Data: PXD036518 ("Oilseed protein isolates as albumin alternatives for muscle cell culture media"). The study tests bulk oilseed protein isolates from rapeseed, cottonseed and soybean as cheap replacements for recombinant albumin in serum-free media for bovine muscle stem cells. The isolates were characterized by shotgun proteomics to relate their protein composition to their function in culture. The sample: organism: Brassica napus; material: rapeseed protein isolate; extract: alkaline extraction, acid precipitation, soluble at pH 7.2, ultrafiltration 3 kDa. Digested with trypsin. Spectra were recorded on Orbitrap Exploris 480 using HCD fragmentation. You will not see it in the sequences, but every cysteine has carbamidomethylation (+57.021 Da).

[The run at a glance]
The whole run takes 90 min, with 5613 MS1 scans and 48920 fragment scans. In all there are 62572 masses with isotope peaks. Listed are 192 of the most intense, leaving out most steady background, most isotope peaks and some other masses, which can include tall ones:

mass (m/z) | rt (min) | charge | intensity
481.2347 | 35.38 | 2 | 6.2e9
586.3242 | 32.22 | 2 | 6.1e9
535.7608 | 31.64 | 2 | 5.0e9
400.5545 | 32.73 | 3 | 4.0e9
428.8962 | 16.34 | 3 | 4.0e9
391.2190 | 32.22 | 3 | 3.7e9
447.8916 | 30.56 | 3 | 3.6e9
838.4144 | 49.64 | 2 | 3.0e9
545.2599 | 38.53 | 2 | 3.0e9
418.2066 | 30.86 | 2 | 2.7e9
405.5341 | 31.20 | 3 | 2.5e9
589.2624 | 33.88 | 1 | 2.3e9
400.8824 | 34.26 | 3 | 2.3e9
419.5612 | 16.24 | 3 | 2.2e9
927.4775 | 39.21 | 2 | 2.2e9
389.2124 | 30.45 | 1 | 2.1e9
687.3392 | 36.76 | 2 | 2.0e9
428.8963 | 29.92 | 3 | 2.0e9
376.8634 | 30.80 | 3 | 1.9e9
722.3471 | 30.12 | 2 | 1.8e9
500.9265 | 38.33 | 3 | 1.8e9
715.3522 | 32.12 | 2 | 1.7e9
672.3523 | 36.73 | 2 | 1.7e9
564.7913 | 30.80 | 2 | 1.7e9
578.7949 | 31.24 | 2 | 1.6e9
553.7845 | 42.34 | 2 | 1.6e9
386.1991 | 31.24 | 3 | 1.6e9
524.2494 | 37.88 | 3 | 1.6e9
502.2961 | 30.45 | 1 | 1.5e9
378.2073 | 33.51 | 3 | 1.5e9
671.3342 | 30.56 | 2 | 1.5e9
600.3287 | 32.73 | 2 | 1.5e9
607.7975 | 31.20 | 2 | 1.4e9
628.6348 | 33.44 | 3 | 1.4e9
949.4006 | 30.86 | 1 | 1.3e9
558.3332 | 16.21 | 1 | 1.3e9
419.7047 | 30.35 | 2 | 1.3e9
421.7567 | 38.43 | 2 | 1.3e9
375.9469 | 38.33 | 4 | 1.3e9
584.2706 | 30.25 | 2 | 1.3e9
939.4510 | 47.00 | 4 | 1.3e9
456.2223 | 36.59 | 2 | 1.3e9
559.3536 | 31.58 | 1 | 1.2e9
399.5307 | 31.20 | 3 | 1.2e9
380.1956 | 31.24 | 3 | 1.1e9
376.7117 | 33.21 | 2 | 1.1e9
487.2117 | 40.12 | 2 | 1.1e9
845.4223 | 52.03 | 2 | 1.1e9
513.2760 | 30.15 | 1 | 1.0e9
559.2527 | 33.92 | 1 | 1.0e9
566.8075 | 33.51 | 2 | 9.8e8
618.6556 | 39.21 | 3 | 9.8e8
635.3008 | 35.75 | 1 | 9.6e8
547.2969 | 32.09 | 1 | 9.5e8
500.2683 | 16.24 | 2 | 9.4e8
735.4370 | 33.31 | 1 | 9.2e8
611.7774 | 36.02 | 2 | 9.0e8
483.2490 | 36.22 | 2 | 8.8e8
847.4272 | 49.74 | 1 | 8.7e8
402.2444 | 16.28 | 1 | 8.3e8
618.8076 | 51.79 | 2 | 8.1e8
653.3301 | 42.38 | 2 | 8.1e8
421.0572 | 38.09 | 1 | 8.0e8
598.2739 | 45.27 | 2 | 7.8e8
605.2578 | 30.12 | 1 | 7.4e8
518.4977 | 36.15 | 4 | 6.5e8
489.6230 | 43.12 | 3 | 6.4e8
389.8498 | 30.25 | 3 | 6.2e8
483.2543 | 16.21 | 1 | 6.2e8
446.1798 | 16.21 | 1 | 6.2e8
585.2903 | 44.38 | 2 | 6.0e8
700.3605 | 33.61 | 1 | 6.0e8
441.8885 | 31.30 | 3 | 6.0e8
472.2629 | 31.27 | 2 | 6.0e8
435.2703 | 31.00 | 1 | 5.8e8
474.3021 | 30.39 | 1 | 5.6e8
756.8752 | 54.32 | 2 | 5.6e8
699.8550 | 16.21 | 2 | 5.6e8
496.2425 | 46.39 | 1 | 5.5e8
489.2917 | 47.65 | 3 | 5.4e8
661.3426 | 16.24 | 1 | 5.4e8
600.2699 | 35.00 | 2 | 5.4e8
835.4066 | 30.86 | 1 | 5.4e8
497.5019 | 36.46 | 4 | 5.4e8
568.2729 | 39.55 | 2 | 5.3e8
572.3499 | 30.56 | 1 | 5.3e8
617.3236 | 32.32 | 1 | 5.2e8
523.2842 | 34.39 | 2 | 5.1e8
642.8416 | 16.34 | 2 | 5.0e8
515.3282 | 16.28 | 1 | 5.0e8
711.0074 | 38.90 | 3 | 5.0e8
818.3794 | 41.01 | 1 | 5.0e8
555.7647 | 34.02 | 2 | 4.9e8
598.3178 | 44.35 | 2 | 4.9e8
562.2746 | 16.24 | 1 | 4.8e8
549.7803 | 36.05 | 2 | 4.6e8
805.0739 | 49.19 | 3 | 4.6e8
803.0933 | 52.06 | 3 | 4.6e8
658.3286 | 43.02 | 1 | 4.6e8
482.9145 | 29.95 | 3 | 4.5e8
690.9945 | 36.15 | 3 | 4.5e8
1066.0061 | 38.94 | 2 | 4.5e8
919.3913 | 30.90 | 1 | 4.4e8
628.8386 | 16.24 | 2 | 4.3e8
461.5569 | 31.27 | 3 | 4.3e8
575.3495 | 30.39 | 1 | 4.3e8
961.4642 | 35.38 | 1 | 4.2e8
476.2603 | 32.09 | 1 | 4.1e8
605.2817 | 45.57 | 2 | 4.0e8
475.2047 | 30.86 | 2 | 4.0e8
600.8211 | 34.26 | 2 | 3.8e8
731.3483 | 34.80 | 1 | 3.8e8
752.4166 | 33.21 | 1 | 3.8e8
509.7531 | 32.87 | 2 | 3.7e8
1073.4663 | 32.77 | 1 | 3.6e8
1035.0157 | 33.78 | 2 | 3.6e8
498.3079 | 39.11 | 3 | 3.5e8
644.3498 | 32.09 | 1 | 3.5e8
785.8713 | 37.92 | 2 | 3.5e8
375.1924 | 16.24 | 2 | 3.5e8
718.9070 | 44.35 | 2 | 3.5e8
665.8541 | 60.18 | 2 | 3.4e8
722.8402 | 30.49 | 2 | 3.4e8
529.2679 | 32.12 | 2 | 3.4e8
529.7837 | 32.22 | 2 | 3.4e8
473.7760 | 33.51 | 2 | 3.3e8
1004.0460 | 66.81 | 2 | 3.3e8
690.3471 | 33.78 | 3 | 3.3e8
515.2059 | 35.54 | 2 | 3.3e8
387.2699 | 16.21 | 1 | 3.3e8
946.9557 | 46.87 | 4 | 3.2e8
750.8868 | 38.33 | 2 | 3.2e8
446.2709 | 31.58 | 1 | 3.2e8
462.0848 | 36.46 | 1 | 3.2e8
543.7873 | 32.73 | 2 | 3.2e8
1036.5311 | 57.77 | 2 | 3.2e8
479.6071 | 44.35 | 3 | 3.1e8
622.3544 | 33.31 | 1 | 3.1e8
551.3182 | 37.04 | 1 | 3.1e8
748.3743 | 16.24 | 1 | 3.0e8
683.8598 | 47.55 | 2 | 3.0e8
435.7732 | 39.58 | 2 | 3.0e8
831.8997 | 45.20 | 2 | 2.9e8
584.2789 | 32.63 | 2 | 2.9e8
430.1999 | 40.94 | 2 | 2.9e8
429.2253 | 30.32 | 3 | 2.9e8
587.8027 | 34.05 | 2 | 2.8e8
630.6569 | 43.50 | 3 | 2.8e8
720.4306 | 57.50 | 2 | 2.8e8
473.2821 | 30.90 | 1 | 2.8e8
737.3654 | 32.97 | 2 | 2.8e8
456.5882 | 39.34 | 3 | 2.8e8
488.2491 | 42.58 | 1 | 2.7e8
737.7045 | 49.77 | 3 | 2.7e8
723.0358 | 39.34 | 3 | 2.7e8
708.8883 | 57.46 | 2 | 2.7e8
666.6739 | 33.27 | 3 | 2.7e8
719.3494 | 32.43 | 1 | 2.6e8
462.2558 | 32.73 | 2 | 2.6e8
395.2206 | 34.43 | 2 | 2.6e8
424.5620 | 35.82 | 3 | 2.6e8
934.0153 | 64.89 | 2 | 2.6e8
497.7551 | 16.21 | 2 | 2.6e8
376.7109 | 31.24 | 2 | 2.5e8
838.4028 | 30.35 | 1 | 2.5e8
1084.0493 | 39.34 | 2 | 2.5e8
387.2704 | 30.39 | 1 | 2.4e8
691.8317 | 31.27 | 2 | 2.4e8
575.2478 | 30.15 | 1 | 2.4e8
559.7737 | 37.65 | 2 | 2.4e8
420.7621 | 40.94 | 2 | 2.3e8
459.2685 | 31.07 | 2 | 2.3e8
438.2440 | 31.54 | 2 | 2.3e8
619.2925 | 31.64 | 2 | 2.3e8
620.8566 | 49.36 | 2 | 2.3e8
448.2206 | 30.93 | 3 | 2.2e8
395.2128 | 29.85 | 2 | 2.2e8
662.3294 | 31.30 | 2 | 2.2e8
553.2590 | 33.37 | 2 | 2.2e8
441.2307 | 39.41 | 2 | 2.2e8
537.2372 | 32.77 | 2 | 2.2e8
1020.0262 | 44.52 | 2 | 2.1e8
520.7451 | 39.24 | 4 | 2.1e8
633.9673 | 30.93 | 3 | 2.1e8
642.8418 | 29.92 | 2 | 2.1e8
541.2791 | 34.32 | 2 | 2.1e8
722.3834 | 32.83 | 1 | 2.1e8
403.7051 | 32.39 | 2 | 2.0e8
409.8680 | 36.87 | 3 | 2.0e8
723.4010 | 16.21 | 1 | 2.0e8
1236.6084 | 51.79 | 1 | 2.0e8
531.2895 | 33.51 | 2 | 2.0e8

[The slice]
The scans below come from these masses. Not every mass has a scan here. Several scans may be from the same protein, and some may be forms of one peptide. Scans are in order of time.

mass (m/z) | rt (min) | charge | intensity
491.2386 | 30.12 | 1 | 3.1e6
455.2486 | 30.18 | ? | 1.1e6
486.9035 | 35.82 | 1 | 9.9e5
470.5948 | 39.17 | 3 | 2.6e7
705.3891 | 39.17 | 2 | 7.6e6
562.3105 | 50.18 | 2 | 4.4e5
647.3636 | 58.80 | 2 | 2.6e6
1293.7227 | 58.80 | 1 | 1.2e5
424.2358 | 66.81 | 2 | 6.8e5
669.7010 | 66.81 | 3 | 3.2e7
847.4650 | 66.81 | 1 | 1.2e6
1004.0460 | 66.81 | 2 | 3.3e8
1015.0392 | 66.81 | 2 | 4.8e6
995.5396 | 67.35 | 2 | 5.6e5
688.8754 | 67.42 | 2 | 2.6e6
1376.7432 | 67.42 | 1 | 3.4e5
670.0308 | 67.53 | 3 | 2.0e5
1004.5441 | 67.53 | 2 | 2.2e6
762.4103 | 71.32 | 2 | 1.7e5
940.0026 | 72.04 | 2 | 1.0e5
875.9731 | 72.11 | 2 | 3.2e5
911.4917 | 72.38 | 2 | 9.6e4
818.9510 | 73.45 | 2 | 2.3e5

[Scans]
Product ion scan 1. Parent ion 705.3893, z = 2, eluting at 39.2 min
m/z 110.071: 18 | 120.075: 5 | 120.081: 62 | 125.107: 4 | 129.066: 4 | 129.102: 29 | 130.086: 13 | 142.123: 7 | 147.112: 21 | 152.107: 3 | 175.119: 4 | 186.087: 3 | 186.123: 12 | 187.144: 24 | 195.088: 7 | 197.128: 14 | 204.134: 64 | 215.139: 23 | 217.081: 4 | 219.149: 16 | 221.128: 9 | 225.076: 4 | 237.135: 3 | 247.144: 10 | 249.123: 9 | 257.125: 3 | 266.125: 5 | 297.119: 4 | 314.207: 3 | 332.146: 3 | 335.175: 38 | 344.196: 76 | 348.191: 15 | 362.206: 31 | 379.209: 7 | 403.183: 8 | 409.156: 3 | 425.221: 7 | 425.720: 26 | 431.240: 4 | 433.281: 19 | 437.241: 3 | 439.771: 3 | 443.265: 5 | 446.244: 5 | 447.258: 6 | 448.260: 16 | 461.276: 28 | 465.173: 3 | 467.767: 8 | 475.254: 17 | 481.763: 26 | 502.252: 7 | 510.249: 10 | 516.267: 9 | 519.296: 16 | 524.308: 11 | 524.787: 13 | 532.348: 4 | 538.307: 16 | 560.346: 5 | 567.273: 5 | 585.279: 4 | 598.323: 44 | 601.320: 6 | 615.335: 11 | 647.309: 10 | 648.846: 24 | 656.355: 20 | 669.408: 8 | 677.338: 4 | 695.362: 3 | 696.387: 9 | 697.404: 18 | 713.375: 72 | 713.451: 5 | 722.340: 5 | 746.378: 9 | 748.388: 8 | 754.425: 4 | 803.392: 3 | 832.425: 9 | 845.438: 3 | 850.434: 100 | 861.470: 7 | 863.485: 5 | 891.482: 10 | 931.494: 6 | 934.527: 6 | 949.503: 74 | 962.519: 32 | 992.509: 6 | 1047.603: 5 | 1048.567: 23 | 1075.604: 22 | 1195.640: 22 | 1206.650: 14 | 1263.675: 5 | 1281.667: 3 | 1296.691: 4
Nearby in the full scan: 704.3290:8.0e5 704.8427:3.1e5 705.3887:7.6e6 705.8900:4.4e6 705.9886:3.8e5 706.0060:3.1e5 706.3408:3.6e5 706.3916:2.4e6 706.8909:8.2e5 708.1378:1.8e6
ID: LTFVVHGHALMGK (99%)
Identified fragments: 110.071 is imm(H) | 120.081 is imm(F) | 129.102 is y1-H2O | 130.086 is y1-NH3 | 147.112 is y1 | 186.123 is y2-H2O | 187.144 is a2 | 195.088 is int HG | 197.128 is b2-H2O | 204.134 is y2 | 215.139 is b2 | 219.149 is int FV-CO | 221.128 is int TF-CO | 237.135 is int VH | 247.144 is int FV | 249.123 is int TF | 266.125 is int GHA | 332.146 is int HGH | 335.175 is y3 | 344.196 is b3-H2O | 348.191 is int TFV | 362.206 is b3 | 379.209 is int GHAL | 403.183 is int HGHA | 425.720 is y8^2 | 433.281 is a4 | 437.241 is b8-H2O^2 | 443.265 is b4-H2O | 446.244 is b8^2 | 447.258 is int TFVV | 448.260 is y4 | 461.276 is b4 | 475.254 is y9^2 | 481.763 is b9^2 | 519.296 is y5 | 524.787 is y10^2 | 532.348 is a5 | 538.307 is b10^2 | 560.346 is b5 | 598.323 is y11^2 | 648.846 is y12^2 | 656.355 is y6 | 669.408 is a6 | 696.387 is precursor-H2O^2 | 697.404 is b6 | 713.375 is y7 | 754.425 is b7 | 850.434 is y8 | 863.485 is a8 | 891.482 is b8 | 934.527 is a9 | 949.503 is y9 | 962.519 is b9 | 1047.603 is a10 | 1048.567 is y10 | 1075.604 is b10 | 1195.640 is y11 | 1206.650 is b11 | 1263.675 is b12 | 1296.691 is y12

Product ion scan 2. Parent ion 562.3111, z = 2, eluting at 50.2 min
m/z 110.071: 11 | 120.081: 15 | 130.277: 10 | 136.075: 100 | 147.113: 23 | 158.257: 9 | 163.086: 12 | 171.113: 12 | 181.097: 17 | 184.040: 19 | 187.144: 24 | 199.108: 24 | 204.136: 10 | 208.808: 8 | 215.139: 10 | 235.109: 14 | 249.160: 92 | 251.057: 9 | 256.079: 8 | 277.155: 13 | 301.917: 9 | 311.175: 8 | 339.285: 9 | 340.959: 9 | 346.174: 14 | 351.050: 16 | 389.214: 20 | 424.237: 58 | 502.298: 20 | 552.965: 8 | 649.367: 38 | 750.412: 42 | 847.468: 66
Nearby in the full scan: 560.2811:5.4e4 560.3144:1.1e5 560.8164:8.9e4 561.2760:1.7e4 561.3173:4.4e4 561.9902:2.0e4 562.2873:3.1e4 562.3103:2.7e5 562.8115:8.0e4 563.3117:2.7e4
ID: YLPTFLNAGK (99%)
Identified fragments: 120.081 is imm(F) | 136.075 is imm(Y) | 147.113 is y1 | 171.113 is int PT-CO | 181.097 is int PT-H2O | 199.108 is int PT | 204.136 is y2 | 249.160 is a2 | 277.155 is b2 | 346.174 is int PTF | 389.214 is y4 | 424.237 is y8^2 | 502.298 is y5 | 649.367 is y6 | 750.412 is y7 | 847.468 is y8

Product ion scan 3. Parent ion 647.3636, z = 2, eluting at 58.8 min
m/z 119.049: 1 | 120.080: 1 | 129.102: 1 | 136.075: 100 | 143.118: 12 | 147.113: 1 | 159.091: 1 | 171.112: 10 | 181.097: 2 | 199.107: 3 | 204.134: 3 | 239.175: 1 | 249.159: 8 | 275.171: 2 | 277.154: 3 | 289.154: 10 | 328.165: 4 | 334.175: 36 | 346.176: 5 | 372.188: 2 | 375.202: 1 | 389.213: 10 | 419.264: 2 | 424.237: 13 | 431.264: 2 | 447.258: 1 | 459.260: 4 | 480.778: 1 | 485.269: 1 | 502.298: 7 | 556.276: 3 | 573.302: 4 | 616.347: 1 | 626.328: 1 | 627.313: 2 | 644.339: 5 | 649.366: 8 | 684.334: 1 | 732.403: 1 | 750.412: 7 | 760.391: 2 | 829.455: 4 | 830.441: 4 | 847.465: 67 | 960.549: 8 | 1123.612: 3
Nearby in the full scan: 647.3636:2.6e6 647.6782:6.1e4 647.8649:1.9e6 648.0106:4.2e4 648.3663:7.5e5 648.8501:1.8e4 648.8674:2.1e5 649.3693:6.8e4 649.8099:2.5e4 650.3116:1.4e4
Compared with scan 2, this peptide measures about 170.11 Da heavier. The peaks in common include scan 2's y1, y2, y4, y5, y6, y7, y8 and y8^2. Moved by the same mass: that scan's b2 to 447.258 (b4 here).
ID: GLYLPTFLNAGK (99%)
Identified fragments: 120.080 is imm(F) | 129.102 is y1-H2O | 136.075 is imm(Y) | 143.118 is a2 | 147.113 is y1 | 171.112 is b2 | 181.097 is int PT-H2O | 199.107 is int PT | 204.134 is y2 | 249.159 is int LY-CO | 275.171 is y3 | 277.154 is int LY | 328.165 is int PTF-H2O | 334.175 is b3 | 346.176 is int PTF | 372.188 is y4-NH3 | 375.202 is int FLN | 389.213 is y4 | 419.264 is a4 | 424.237 is y8^2 | 447.258 is b4 | 459.260 is int LPTF | 480.778 is y9^2 | 485.269 is y5-NH3 | 502.298 is y5 | 573.302 is int PTFLN | 644.339 is int PTFLNA | 649.366 is y6 | 732.403 is y7-H2O | 750.412 is y7 | 829.455 is y8-H2O | 830.441 is y8-NH3 | 847.465 is y8 | 960.549 is y9 | 1123.612 is y10

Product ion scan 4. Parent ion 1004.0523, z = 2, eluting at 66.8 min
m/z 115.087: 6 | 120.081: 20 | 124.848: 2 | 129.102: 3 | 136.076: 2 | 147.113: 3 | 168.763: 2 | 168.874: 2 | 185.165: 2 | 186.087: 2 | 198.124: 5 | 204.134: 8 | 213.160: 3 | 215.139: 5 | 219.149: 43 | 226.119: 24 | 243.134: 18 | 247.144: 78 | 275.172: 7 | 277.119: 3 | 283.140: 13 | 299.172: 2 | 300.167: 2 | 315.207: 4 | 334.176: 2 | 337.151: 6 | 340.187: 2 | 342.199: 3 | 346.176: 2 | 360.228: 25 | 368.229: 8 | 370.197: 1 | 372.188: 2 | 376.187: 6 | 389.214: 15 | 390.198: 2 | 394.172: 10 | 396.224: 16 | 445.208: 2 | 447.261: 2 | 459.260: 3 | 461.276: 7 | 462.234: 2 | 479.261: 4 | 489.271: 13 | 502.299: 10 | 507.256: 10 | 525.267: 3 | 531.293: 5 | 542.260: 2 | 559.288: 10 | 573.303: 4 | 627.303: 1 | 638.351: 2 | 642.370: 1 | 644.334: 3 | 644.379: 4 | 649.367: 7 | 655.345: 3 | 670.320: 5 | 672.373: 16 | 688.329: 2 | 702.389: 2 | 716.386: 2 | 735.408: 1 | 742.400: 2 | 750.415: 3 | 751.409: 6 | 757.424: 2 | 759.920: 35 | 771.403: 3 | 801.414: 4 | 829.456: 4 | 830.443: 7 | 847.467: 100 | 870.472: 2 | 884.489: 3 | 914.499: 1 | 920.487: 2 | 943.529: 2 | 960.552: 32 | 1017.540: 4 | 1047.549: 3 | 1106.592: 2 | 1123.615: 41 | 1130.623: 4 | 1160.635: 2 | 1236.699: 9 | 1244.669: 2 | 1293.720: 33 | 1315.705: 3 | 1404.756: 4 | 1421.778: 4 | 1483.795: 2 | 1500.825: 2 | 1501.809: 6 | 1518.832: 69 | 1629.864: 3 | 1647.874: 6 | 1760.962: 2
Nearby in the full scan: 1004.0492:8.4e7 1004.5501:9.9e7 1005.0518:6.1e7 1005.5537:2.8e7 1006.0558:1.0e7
Relative to scan 3, this peptide measures about 713.38 Da heavier. Recurring here: scan 3's y3, y4, y5, y6, y7, y8, y9 and y10. Shifted by that mass: scan 3's b2 to 884.489 (b8 here), b3 to 1047.549 (b9 here), b4 to 1160.635 (b10 here).
ID: FVIEPQGLYLPTFLNAGK (99%)
Identified fragments: 120.081 is imm(F) | 129.102 is y1-H2O | 136.076 is imm(Y) | 147.113 is y1 | 185.165 is int VI-CO | 186.087 is int QG | 198.124 is int PQ-CO | 204.134 is y2 | 213.160 is int VI | 215.139 is int IE-CO | 219.149 is a2 | 226.119 is int PQ | 243.134 is int IE | 247.144 is b2 | 275.172 is y3 | 283.140 is int PQG | 299.172 is int QGL | 334.176 is int GLY | 340.187 is int IEP | 346.176 is int PTF | 360.228 is b3 | 372.188 is y4-NH3 | 389.214 is y4 | 396.224 is int PQGL | 447.261 is int GLYL | 459.260 is int LPTF | 461.276 is a4 | 462.234 is int QGLY | 489.271 is b4 | 502.299 is y5 | 559.288 is int PQGLY | 573.303 is int PTFLN | 649.367 is y6 | 672.373 is int PQGLYL | 702.389 is y13-H2O^2 | 750.415 is y7 | 751.409 is y14-NH3^2 | 759.920 is y14^2 | 771.403 is b7 | 829.456 is y8-H2O | 830.443 is y8-NH3 | 847.467 is y8 | 884.489 is b8 | 943.529 is y9-NH3 | 960.552 is y9 | 1047.549 is b9 | 1106.592 is y10-NH3 | 1123.615 is y10 | 1160.635 is b10 | 1236.699 is y11 | 1293.720 is y12 | 1404.756 is y13-NH3 | 1421.778 is y13 | 1500.825 is y14-H2O | 1501.809 is y14-NH3 | 1518.832 is y14 | 1629.864 is y15-H2O | 1647.874 is y15 | 1760.962 is y16

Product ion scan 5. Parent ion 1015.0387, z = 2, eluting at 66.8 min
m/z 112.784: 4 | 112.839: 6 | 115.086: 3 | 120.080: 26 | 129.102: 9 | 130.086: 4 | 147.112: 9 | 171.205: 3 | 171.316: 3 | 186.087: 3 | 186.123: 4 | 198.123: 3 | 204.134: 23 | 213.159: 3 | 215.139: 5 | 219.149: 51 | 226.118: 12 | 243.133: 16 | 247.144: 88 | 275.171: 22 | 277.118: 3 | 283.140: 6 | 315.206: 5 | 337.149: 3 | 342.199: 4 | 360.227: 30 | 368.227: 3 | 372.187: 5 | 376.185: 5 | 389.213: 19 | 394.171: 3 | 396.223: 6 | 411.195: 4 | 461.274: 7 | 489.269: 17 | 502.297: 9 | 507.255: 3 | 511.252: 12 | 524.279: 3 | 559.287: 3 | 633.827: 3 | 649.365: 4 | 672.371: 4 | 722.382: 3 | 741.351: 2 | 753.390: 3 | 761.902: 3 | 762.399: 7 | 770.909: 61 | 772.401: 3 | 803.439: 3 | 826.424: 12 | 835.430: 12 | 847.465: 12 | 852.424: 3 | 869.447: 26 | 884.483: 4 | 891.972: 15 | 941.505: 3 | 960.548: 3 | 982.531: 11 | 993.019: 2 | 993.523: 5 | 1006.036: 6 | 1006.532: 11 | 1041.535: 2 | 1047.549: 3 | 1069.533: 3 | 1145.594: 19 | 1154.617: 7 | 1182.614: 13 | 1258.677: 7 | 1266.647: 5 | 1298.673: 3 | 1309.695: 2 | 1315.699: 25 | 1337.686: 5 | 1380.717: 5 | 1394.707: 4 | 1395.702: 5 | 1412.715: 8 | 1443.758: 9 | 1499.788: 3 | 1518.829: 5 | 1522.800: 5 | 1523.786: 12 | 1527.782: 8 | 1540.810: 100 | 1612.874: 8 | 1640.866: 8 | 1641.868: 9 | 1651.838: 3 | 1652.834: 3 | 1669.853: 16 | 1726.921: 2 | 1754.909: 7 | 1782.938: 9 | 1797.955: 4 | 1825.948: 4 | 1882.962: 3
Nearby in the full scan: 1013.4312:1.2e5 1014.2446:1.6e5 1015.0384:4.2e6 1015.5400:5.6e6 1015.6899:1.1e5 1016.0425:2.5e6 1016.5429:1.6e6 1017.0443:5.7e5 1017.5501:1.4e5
ID: unidentified

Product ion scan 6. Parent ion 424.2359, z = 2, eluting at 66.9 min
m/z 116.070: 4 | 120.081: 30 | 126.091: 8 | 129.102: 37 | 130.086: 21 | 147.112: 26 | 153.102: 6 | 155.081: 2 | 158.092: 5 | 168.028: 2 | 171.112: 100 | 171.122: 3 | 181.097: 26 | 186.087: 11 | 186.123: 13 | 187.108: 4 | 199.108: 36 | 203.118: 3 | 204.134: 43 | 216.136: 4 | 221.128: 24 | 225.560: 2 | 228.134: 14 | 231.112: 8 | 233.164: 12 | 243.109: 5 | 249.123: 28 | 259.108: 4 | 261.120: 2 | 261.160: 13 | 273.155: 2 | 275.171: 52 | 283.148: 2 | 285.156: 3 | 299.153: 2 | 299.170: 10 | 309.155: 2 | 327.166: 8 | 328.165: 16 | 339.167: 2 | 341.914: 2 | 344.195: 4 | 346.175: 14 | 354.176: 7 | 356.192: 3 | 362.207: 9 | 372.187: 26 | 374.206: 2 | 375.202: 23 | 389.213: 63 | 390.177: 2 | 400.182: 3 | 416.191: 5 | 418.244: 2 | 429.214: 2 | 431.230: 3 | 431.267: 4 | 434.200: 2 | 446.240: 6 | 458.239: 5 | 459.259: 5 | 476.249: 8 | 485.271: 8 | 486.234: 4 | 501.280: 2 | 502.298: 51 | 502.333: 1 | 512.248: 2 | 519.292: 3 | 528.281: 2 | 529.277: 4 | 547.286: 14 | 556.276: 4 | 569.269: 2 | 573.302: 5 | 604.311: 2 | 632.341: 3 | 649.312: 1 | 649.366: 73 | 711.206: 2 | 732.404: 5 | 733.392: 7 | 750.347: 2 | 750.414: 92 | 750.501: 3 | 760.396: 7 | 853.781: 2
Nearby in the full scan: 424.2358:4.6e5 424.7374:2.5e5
Against scan 2, the neutral mass is about 276.15 Da lighter. Shared peaks include that scan's y1, y2, y4, y5, y6 and y7.
ID: PTFLNAGK (99%)
Identified fragments: 120.081 is imm(F) | 129.102 is y1-H2O | 130.086 is y1-NH3 | 147.112 is y1 | 158.092 is int NA-CO | 171.112 is a2 | 181.097 is b2-H2O | 186.087 is int NA | 186.123 is y2-H2O | 187.108 is y2-NH3 | 199.108 is b2 | 204.134 is y2 | 221.128 is int TF-CO | 228.134 is int LN | 231.112 is int TF-H2O | 233.164 is int FL-CO | 243.109 is int NAG | 249.123 is int TF | 261.160 is int FL | 275.171 is y3 | 299.170 is int LNA | 328.165 is b3-H2O | 344.195 is int TFL-H2O | 346.175 is b3 | 356.192 is int LNAG | 362.207 is int TFL | 372.187 is y4-NH3 | 375.202 is int FLN | 389.213 is y4 | 431.267 is a4 | 446.240 is int FLNA | 459.259 is b4 | 476.249 is int TFLN | 485.271 is y5-NH3 | 502.298 is y5 | 556.276 is b5-NH3 | 573.302 is b5 | 632.341 is y6-NH3 | 649.366 is y6 | 732.404 is y7-H2O | 733.392 is y7-NH3 | 750.414 is y7

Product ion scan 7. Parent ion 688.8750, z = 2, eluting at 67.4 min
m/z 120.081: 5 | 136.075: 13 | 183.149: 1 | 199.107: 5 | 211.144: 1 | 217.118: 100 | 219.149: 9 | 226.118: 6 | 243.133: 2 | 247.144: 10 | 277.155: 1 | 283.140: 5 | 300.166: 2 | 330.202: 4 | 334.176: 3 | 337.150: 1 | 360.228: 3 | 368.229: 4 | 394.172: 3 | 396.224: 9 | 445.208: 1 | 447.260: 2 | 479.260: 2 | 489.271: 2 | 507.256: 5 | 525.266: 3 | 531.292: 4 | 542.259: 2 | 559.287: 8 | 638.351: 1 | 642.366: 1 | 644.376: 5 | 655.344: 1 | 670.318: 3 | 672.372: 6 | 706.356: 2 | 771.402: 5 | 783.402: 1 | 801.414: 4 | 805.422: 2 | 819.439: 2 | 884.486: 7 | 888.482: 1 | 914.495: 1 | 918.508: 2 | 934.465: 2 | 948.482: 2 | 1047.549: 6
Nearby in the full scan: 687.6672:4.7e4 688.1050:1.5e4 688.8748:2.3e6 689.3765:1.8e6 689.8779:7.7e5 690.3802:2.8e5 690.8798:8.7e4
Relative to scan 4, this peptide measures about 630.35 Da lighter. Recurring here: scan 4's b2, b3, b4, b7, b8 and b9. Moved by the same mass: that scan's y8 to 217.118 (y2 here), y9 to 330.202 (y3 here), y14 to 888.482 (y8 here).
ID: FVIEPQGLYLPT (99%)
Identified fragments: 120.081 is imm(F) | 136.075 is imm(Y) | 183.149 is int LP-CO | 199.107 is y2-H2O | 211.144 is int LP | 217.118 is y2 | 219.149 is a2 | 226.118 is int PQ | 243.133 is int IE | 247.144 is b2 | 277.155 is int LY | 283.140 is int PQG | 330.202 is y3 | 334.176 is int GLY | 360.228 is b3 | 396.224 is int PQGL | 447.260 is int GLYL | 489.271 is b4 | 559.287 is int PQGLY | 672.372 is int PQGLYL | 771.402 is b7 | 884.486 is b8 | 888.482 is y8 | 1047.549 is b9

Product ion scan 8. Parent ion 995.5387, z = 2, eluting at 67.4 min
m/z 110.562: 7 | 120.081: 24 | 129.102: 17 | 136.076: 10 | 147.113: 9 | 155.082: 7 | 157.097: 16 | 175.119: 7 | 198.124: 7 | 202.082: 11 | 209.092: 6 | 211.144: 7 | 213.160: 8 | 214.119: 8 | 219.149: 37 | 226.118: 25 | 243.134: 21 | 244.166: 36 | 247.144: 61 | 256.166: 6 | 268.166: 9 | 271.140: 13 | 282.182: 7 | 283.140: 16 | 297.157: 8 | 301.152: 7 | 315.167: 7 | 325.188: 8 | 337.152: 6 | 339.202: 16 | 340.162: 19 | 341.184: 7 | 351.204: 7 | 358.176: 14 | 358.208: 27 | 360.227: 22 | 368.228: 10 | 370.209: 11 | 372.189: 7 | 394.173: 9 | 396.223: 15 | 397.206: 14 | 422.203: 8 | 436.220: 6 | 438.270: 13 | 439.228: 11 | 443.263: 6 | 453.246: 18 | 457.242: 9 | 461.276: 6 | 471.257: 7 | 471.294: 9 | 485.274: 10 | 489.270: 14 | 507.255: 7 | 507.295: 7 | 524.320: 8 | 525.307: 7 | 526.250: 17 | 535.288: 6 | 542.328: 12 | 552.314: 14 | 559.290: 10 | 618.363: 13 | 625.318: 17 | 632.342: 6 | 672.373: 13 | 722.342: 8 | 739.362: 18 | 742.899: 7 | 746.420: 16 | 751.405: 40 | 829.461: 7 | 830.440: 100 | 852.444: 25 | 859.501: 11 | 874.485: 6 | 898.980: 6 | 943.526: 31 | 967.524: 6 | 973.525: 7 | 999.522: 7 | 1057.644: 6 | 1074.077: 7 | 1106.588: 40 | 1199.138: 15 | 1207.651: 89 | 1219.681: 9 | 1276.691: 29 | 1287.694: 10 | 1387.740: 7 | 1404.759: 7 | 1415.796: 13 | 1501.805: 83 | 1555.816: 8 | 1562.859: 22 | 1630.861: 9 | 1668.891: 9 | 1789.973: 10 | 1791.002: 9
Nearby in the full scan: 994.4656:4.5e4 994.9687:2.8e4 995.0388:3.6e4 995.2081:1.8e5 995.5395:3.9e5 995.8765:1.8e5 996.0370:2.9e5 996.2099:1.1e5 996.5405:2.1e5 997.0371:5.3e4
Against scan 4, this peptide measures about 17.03 Da lighter. The peaks in common include scan 4's b2, b3, b4 and y1. Shifted by that mass: that scan's y4 to 372.189, y5 to 485.274, y6 to 632.342, y8 to 830.440, y9 to 943.526.
ID: FVIEPQGLYLPTFLN(-nh3)AGK (70%); else something else (30%)
Identified fragments: 120.081 is imm(F) | 129.102 is y1-H2O | 136.076 is imm(Y) | 147.113 is y1 | 219.149 is a2 | 247.144 is b2 | 283.140 is int PQG | 358.176 is int FLN(-nh3) | 360.227 is b3 | 372.189 is y4 | 396.223 is int PQGL | 461.276 is a4 | 471.257 is b4-H2O | 485.274 is y5 | 489.270 is b4 | 559.290 is int PQGLY | 632.342 is y6 | 672.373 is int PQGLYL | 742.899 is y14-NH3^2 | 751.405 is y14^2 | 830.440 is y8 | 943.526 is y9 | 1106.588 is y10 | 1219.681 is y11 | 1276.691 is y12 | 1387.740 is y13-NH3 | 1404.759 is y13 | 1501.805 is y14 | 1630.861 is y15

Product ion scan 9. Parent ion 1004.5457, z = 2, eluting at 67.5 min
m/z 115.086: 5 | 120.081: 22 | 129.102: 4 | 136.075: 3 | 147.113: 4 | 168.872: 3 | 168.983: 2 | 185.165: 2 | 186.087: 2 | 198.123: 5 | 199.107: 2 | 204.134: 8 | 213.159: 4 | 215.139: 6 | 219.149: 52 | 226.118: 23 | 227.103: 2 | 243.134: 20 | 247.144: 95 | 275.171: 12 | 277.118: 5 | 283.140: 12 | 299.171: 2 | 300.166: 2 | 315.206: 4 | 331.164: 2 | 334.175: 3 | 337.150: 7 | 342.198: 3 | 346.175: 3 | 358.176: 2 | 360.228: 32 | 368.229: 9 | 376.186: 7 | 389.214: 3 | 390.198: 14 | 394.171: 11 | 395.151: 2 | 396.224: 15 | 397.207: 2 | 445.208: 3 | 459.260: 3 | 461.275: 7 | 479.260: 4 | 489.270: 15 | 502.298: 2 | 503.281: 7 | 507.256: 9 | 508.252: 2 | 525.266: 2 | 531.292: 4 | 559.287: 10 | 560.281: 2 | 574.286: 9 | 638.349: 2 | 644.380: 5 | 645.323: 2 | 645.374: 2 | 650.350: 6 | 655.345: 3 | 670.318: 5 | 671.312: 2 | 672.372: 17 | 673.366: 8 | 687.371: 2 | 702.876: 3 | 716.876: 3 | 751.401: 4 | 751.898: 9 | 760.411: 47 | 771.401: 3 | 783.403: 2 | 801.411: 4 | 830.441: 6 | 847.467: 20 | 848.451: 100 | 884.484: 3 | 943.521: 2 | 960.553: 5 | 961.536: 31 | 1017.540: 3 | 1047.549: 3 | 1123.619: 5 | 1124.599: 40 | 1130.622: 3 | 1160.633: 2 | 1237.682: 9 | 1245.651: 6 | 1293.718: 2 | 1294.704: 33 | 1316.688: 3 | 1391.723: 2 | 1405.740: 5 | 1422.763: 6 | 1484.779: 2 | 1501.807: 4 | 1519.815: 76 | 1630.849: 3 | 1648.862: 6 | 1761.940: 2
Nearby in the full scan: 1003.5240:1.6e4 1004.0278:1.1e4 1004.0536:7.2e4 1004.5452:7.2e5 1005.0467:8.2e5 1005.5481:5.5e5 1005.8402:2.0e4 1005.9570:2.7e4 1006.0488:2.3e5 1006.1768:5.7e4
Compared with scan 4, the neutral mass is about 0.99 Da heavier. Shared peaks include that scan's b4, b7, b8, b9, b10, y1, y2 and y3. Shifted by that mass: that scan's y4 to 390.198, y5 to 503.281, y6 to 650.350, y7 to 751.401, y8 to 848.451.
ID: FVIEPQGLYLPTFLN(deam)AGK (99%)
Identified fragments: 120.081 is imm(F) | 129.102 is y1-H2O | 136.075 is imm(Y) | 147.113 is y1 | 185.165 is int VI-CO | 186.087 is int QG | 198.123 is int PQ-CO | 199.107 is int PT | 204.134 is y2 | 213.159 is int VI | 215.139 is int IE-CO | 219.149 is a2 | 226.118 is int PQ | 227.103 is int EP | 243.134 is int IE | 247.144 is b2 | 275.171 is y3 | 283.140 is int PQG | 299.171 is int QGL | 334.175 is int GLY | 346.175 is int PTF | 360.228 is b3 | 376.186 is int FLN(deam) | 390.198 is y4 | 396.224 is int PQGL | 459.260 is int LPTF | 461.275 is a4 | 489.270 is b4 | 503.281 is y5 | 559.287 is int PQGLY | 574.286 is int PTFLN(deam) | 645.323 is int PTFLN(deam)A | 650.350 is y6 | 672.372 is int PQGLYL | 702.876 is y13-H2O^2 | 751.401 is y7 | 751.898 is y14-NH3^2 | 760.411 is y14^2 | 771.401 is b7 | 830.441 is y8-H2O | 848.451 is y8 | 884.484 is b8 | 943.521 is y9-H2O | 961.536 is y9 | 1047.549 is b9 | 1124.599 is y10 | 1160.633 is b10 | 1237.682 is y11 | 1294.704 is y12 | 1405.740 is y13-NH3 | 1422.763 is y13 | 1501.807 is y14-H2O | 1519.815 is y14 | 1630.849 is y15-H2O | 1648.862 is y15 | 1761.940 is y16

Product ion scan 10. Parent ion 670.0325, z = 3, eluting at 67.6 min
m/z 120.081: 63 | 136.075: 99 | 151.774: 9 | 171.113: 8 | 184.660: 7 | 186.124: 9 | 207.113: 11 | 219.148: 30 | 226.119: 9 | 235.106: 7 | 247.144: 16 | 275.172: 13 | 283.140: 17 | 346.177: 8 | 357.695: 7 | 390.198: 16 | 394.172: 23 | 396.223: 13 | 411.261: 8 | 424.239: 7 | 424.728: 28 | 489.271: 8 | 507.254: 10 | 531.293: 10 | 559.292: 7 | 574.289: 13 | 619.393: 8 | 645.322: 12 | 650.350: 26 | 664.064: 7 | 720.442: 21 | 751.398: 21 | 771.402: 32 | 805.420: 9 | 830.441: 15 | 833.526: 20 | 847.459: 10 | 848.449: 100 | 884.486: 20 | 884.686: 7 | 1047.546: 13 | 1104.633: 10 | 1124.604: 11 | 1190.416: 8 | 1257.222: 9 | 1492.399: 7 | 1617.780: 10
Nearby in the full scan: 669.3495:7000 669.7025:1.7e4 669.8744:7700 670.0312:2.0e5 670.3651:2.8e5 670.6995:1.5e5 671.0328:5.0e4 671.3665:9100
The same neutral mass as scan 9, in a different charge state and at about the same time. Shared peaks include that scan's b8, b9, y3, y4, y6, y7, y8 and y10.
ID: FVIEPQGLYLPTFLN(deam)AGK (99%)
Identified fragments: 120.081 is imm(F) | 136.075 is imm(Y) | 171.113 is int GL | 186.124 is y2-H2O | 219.148 is a2 | 226.119 is int PQ | 247.144 is b2 | 275.172 is y3 | 283.140 is int PQG | 346.177 is int PTF | 390.198 is y4 | 396.223 is int PQGL | 424.728 is y8^2 | 489.271 is b4 | 574.289 is int PTFLN(deam) | 645.322 is int PTFLN(deam)A | 650.350 is y6 | 751.398 is y7 | 771.402 is b7 | 830.441 is y8-H2O | 848.449 is y8 | 884.486 is b8 | 1047.546 is b9 | 1124.604 is y10

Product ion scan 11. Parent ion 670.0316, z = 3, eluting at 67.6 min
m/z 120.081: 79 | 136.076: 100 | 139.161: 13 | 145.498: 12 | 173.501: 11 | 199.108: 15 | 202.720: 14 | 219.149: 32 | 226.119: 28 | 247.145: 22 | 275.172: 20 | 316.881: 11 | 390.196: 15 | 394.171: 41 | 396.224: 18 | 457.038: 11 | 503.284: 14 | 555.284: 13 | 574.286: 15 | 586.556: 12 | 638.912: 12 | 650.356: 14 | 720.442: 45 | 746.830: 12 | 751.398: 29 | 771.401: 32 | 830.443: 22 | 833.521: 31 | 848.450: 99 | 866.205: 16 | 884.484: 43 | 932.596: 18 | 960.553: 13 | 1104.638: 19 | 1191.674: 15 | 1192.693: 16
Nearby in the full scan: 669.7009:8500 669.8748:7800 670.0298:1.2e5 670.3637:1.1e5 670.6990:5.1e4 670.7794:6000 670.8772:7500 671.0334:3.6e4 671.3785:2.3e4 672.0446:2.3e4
Same precursor as scan 10 and at about the same time. Shared peaks include that scan's b2, b7, b8, y3, y4, y6, y7 and y8.
ID: FVIEPQGLYLPTFLN(deam)AGK (99%)
Identified fragments: 120.081 is imm(F) | 136.076 is imm(Y) | 199.108 is int PT | 219.149 is a2 | 226.119 is int PQ | 247.145 is b2 | 275.172 is y3 | 390.196 is y4 | 396.224 is int PQGL | 503.284 is y5 | 574.286 is int PTFLN(deam) | 650.356 is y6 | 751.398 is y7 | 771.401 is b7 | 830.443 is y8-H2O | 848.450 is y8 | 884.484 is b8

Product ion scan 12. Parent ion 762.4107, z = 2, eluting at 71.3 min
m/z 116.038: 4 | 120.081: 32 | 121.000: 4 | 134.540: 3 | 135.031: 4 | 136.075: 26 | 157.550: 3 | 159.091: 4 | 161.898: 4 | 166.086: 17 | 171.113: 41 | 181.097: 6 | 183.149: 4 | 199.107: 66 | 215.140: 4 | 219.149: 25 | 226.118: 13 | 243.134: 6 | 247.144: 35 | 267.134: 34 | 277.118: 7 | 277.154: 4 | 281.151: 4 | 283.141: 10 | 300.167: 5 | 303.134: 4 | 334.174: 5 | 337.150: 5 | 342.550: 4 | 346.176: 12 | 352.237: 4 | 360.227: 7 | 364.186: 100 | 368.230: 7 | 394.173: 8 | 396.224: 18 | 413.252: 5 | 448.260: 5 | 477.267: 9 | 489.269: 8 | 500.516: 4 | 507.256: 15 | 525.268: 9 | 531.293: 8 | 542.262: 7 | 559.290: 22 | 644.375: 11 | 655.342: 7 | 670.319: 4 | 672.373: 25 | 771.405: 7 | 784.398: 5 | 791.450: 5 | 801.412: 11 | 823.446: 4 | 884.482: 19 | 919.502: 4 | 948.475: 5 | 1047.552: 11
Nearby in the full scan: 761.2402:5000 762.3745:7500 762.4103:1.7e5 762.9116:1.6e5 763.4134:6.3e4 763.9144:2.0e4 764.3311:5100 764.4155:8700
Relative to scan 7, the neutral mass is about 147.07 Da heavier. Shared peaks include scan 7's b2, b3, b4, b7, b8 and b9. Moved by the same mass: that scan's y2 to 364.186 (y3 here), y3 to 477.267 (y4 here).
ID: FVIEPQGLYLPTF (99%)
Identified fragments: 120.081 is imm(F) | 136.075 is imm(Y) | 166.086 is y1 | 171.113 is int GL | 181.097 is int PT-H2O | 199.107 is int PT | 215.140 is int IE-CO | 219.149 is a2 | 226.118 is int PQ | 243.134 is int IE | 247.144 is b2 | 267.134 is y2 | 277.154 is int LY | 283.141 is int PQG | 334.174 is int GLY | 346.176 is y3-H2O | 360.227 is b3 | 364.186 is y3 | 396.224 is int PQGL | 477.267 is y4 | 489.269 is b4 | 559.290 is int PQGLY | 672.373 is int PQGLYL | 771.405 is b7 | 884.482 is b8 | 1047.552 is b9

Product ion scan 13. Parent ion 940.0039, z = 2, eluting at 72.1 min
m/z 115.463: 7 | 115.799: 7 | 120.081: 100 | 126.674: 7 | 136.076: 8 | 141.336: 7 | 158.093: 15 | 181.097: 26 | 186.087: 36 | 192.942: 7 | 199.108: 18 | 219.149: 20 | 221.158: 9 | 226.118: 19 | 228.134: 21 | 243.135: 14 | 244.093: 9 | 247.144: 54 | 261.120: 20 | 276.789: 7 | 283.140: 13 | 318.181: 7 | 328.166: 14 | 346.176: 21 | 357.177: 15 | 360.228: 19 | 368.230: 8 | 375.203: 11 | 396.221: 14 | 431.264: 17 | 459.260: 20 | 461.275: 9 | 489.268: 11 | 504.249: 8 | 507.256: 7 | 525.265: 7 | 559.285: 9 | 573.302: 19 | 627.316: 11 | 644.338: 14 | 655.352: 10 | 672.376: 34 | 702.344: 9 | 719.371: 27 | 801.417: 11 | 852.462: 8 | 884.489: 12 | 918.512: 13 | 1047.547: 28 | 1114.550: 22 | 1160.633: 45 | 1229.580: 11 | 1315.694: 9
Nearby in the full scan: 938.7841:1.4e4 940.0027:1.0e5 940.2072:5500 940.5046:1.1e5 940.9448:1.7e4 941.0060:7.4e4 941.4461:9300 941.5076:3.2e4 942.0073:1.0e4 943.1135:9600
Against scan 4, this peptide measures about 128.10 Da lighter. Shared peaks include that scan's b2, b3, b4, b8, b9 and b10. Shifted by that mass: scan 4's y4 to 261.120 (y3 here), y8 to 719.371 (y7 here).
ID: FVIEPQGLYLPTFLNAG (90%)
Identified fragments: 120.081 is imm(F) | 136.076 is imm(Y) | 158.093 is int QG-CO | 181.097 is int PT-H2O | 186.087 is int QG | 199.108 is int PT | 219.149 is a2 | 226.118 is int PQ | 228.134 is int LN | 243.135 is int IE | 244.093 is y3-NH3 | 247.144 is b2 | 261.120 is y3 | 283.140 is int PQG | 328.166 is int PTF-H2O | 346.176 is int PTF | 357.177 is y4-NH3 | 360.228 is b3 | 375.203 is int FLN | 396.221 is int PQGL | 459.260 is int LPTF | 461.275 is a4 | 489.268 is b4 | 504.249 is y5-NH3 | 559.285 is int PQGLY | 573.302 is int PTFLN | 644.338 is int PTFLNA | 702.344 is y7-NH3 | 719.371 is y7 | 884.489 is b8 | 1047.547 is b9 | 1160.633 is b10

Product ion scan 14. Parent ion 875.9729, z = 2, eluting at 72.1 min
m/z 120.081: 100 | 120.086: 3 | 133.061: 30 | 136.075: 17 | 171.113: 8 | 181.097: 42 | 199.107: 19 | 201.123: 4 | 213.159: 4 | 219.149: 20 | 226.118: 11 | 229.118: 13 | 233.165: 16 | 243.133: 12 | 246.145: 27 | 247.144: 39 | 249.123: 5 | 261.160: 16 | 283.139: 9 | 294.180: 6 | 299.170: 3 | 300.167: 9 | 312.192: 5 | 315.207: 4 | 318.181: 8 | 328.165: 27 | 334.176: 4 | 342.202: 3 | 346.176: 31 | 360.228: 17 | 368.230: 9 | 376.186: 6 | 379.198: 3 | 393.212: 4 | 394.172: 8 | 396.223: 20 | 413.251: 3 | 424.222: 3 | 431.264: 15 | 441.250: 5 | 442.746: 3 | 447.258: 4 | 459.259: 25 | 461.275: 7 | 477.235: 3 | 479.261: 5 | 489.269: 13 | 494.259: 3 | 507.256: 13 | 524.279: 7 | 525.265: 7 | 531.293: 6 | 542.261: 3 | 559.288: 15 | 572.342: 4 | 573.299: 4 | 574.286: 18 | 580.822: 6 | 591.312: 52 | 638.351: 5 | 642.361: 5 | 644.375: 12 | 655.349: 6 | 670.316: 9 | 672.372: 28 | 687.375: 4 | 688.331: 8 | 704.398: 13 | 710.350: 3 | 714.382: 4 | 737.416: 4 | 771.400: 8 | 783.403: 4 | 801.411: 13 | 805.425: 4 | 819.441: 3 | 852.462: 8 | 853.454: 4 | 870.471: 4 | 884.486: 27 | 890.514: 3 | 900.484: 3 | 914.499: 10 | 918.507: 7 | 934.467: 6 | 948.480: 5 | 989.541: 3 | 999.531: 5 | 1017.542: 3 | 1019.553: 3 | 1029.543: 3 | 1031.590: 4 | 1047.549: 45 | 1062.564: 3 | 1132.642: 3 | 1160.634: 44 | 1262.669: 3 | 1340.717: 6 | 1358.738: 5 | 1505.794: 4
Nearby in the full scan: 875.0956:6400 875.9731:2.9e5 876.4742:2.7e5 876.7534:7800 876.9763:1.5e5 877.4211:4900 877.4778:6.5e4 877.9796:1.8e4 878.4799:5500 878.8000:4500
Compared with scan 13, this peptide measures about 128.06 Da lighter. The peaks in common include that scan's b2, b3, b4, b8, b9 and b10. Shifted by that mass: scan 13's y3 to 133.061 (y1 here), y7 to 591.312 (y5 here).
ID: FVIEPQGLYLPTFLN (99%)
Identified fragments: 120.081 is imm(F) | 133.061 is y1 | 136.075 is imm(Y) | 171.113 is int GL | 181.097 is int PT-H2O | 199.107 is int PT | 213.159 is int VI | 219.149 is a2 | 226.118 is int PQ | 229.118 is y2-NH3 | 233.165 is int FL-CO | 243.133 is int IE | 246.145 is y2 | 247.144 is b2 | 249.123 is int TF | 261.160 is int FL | 283.139 is int PQG | 294.180 is int LPT-H2O | 299.170 is int QGL | 312.192 is int LPT | 328.165 is int PTF-H2O | 334.176 is int GLY | 342.202 is int VIE | 346.176 is int PTF | 360.228 is b3 | 376.186 is y3-NH3 | 393.212 is y3 | 396.223 is int PQGL | 447.258 is int GLYL | 459.259 is int LPTF | 461.275 is a4 | 477.235 is y4-NH3 | 489.269 is b4 | 494.259 is y4 | 559.288 is int PQGLY | 573.299 is y5-H2O | 574.286 is y5-NH3 | 591.312 is y5 | 672.372 is int PQGLYL | 687.375 is y6-NH3 | 704.398 is y6 | 714.382 is b6 | 771.400 is b7 | 884.486 is b8 | 1019.553 is y9-H2O | 1029.543 is b9-H2O | 1047.549 is b9 | 1132.642 is a10 | 1160.634 is b10 | 1262.669 is y11 | 1340.717 is b12-H2O | 1358.738 is b12 | 1505.794 is b13

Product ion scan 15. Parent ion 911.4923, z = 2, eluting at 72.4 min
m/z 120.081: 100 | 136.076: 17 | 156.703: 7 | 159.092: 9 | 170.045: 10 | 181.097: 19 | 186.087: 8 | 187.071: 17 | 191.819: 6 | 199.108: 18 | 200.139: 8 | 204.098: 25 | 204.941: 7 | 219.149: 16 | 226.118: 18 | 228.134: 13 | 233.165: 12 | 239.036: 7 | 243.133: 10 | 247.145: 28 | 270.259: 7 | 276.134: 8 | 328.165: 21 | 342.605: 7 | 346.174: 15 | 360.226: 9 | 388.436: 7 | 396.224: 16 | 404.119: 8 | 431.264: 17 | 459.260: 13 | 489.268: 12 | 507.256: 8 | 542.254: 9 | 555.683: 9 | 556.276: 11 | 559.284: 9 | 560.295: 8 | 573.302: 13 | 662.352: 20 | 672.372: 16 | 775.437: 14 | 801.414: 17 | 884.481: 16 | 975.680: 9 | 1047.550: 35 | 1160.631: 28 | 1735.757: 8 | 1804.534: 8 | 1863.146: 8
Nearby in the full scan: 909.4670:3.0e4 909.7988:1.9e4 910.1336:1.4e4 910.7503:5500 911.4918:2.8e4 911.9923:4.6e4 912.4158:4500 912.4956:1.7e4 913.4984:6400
Compared with scan 13, this peptide measures about 57.02 Da lighter. Recurring here: scan 13's b2, b3, b4, b8, b9 and b10. Shifted by that mass: that scan's y3 to 204.098 (y2 here), y7 to 662.352 (y6 here).
ID: FVIEPQGLYLPTFLNA (90%)
Identified fragments: 120.081 is imm(F) | 136.076 is imm(Y) | 181.097 is int PT-H2O | 186.087 is y2-H2O | 187.071 is y2-NH3 | 199.108 is int PT | 200.139 is int LN-CO | 204.098 is y2 | 219.149 is a2 | 226.118 is int PQ | 228.134 is int LN | 243.133 is int IE | 247.145 is b2 | 328.165 is int PTF-H2O | 346.174 is int PTF | 360.226 is b3 | 396.224 is int PQGL | 459.260 is int LPTF | 489.268 is b4 | 559.284 is int PQGLY | 573.302 is int PTFLN | 662.352 is y6 | 672.372 is int PQGLYL | 775.437 is y7 | 884.481 is b8 | 1047.550 is b9 | 1160.631 is b10

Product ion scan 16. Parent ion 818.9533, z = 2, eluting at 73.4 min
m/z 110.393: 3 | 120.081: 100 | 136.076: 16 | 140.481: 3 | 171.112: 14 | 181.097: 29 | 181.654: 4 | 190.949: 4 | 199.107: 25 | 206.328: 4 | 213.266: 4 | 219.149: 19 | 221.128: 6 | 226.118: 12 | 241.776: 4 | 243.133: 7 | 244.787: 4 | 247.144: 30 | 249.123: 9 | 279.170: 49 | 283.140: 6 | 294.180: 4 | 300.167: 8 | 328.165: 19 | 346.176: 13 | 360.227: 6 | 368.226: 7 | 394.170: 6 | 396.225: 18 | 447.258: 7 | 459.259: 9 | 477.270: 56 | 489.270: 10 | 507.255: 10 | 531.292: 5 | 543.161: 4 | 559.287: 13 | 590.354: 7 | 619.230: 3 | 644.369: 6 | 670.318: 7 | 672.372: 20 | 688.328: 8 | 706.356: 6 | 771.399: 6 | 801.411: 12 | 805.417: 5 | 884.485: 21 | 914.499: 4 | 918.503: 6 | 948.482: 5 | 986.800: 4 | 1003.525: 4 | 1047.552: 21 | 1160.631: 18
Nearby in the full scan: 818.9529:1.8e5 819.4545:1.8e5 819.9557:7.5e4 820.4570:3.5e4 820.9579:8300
Against scan 12, the neutral mass is about 113.09 Da heavier. The peaks in common include that scan's b2, b3, b4, b7, b8 and b9. Moved by the same mass: that scan's y1 to 279.170 (y2 here), y3 to 477.270 (y4 here), y4 to 590.354 (y5 here).
ID: FVIEPQGLYLPTFL (99%)
Identified fragments: 120.081 is imm(F) | 136.076 is imm(Y) | 171.112 is int GL | 181.097 is int PT-H2O | 199.107 is int PT | 219.149 is a2 | 221.128 is int TF-CO | 226.118 is int PQ | 243.133 is int IE | 247.144 is b2 | 249.123 is int TF | 279.170 is y2 | 283.140 is int PQG | 328.165 is int PTF-H2O | 346.176 is int PTF | 360.227 is b3 | 396.225 is int PQGL | 447.258 is int GLYL | 459.259 is y4-H2O | 477.270 is y4 | 489.270 is b4 | 559.287 is int PQGLY | 590.354 is y5 | 672.372 is int PQGLYL | 771.399 is b7 | 884.485 is b8 | 1047.552 is b9 | 1160.631 is b10

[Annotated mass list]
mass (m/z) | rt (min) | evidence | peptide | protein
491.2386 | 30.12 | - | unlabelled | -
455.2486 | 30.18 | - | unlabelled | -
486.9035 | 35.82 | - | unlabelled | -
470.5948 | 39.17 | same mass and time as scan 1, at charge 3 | LTFVVHGHALMGK | CRU4
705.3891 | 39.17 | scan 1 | LTFVVHGHALMGK | CRU4
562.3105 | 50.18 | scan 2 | YLPTFLNAGK | CRU4
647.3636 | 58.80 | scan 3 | GLYLPTFLNAGK | CRU4
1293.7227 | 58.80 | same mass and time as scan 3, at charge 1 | GLYLPTFLNAGK | CRU4
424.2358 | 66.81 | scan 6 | PTFLNAGK | CRU4
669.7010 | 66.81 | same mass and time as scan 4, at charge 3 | FVIEPQGLYLPTFLNAGK | CRU4
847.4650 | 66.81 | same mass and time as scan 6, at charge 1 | PTFLNAGK | CRU4
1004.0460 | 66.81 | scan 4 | FVIEPQGLYLPTFLNAGK | CRU4
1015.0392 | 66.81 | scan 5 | unlabelled | -
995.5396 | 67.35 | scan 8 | FVIEPQGLYLPTFLN(-nh3)AGK (uncertain) | CRU4, if the peptide is right
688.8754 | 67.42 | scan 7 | FVIEPQGLYLPT | CRU4
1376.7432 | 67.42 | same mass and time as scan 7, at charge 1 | FVIEPQGLYLPT | CRU4
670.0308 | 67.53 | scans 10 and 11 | FVIEPQGLYLPTFLN(deam)AGK | CRU4
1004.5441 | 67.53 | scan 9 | FVIEPQGLYLPTFLN(deam)AGK | CRU4
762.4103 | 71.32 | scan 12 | FVIEPQGLYLPTF | CRU4
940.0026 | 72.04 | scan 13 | FVIEPQGLYLPTFLNAG | CRU4
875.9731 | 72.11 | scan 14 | FVIEPQGLYLPTFLN | CRU4
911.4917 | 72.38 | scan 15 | FVIEPQGLYLPTFLNA | CRU4
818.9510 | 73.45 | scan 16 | FVIEPQGLYLPTFL | CRU4

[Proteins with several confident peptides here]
- Scans 1, 2, 3, 4, 6, 7, 9, 10, 11, 12, 13, 14, 15 and 16: 11 peptides of Cruciferin CRU4 (CRU4, P33522). These scans cover residues 70-100 of its 465 residues. Scan 8 may belong here too.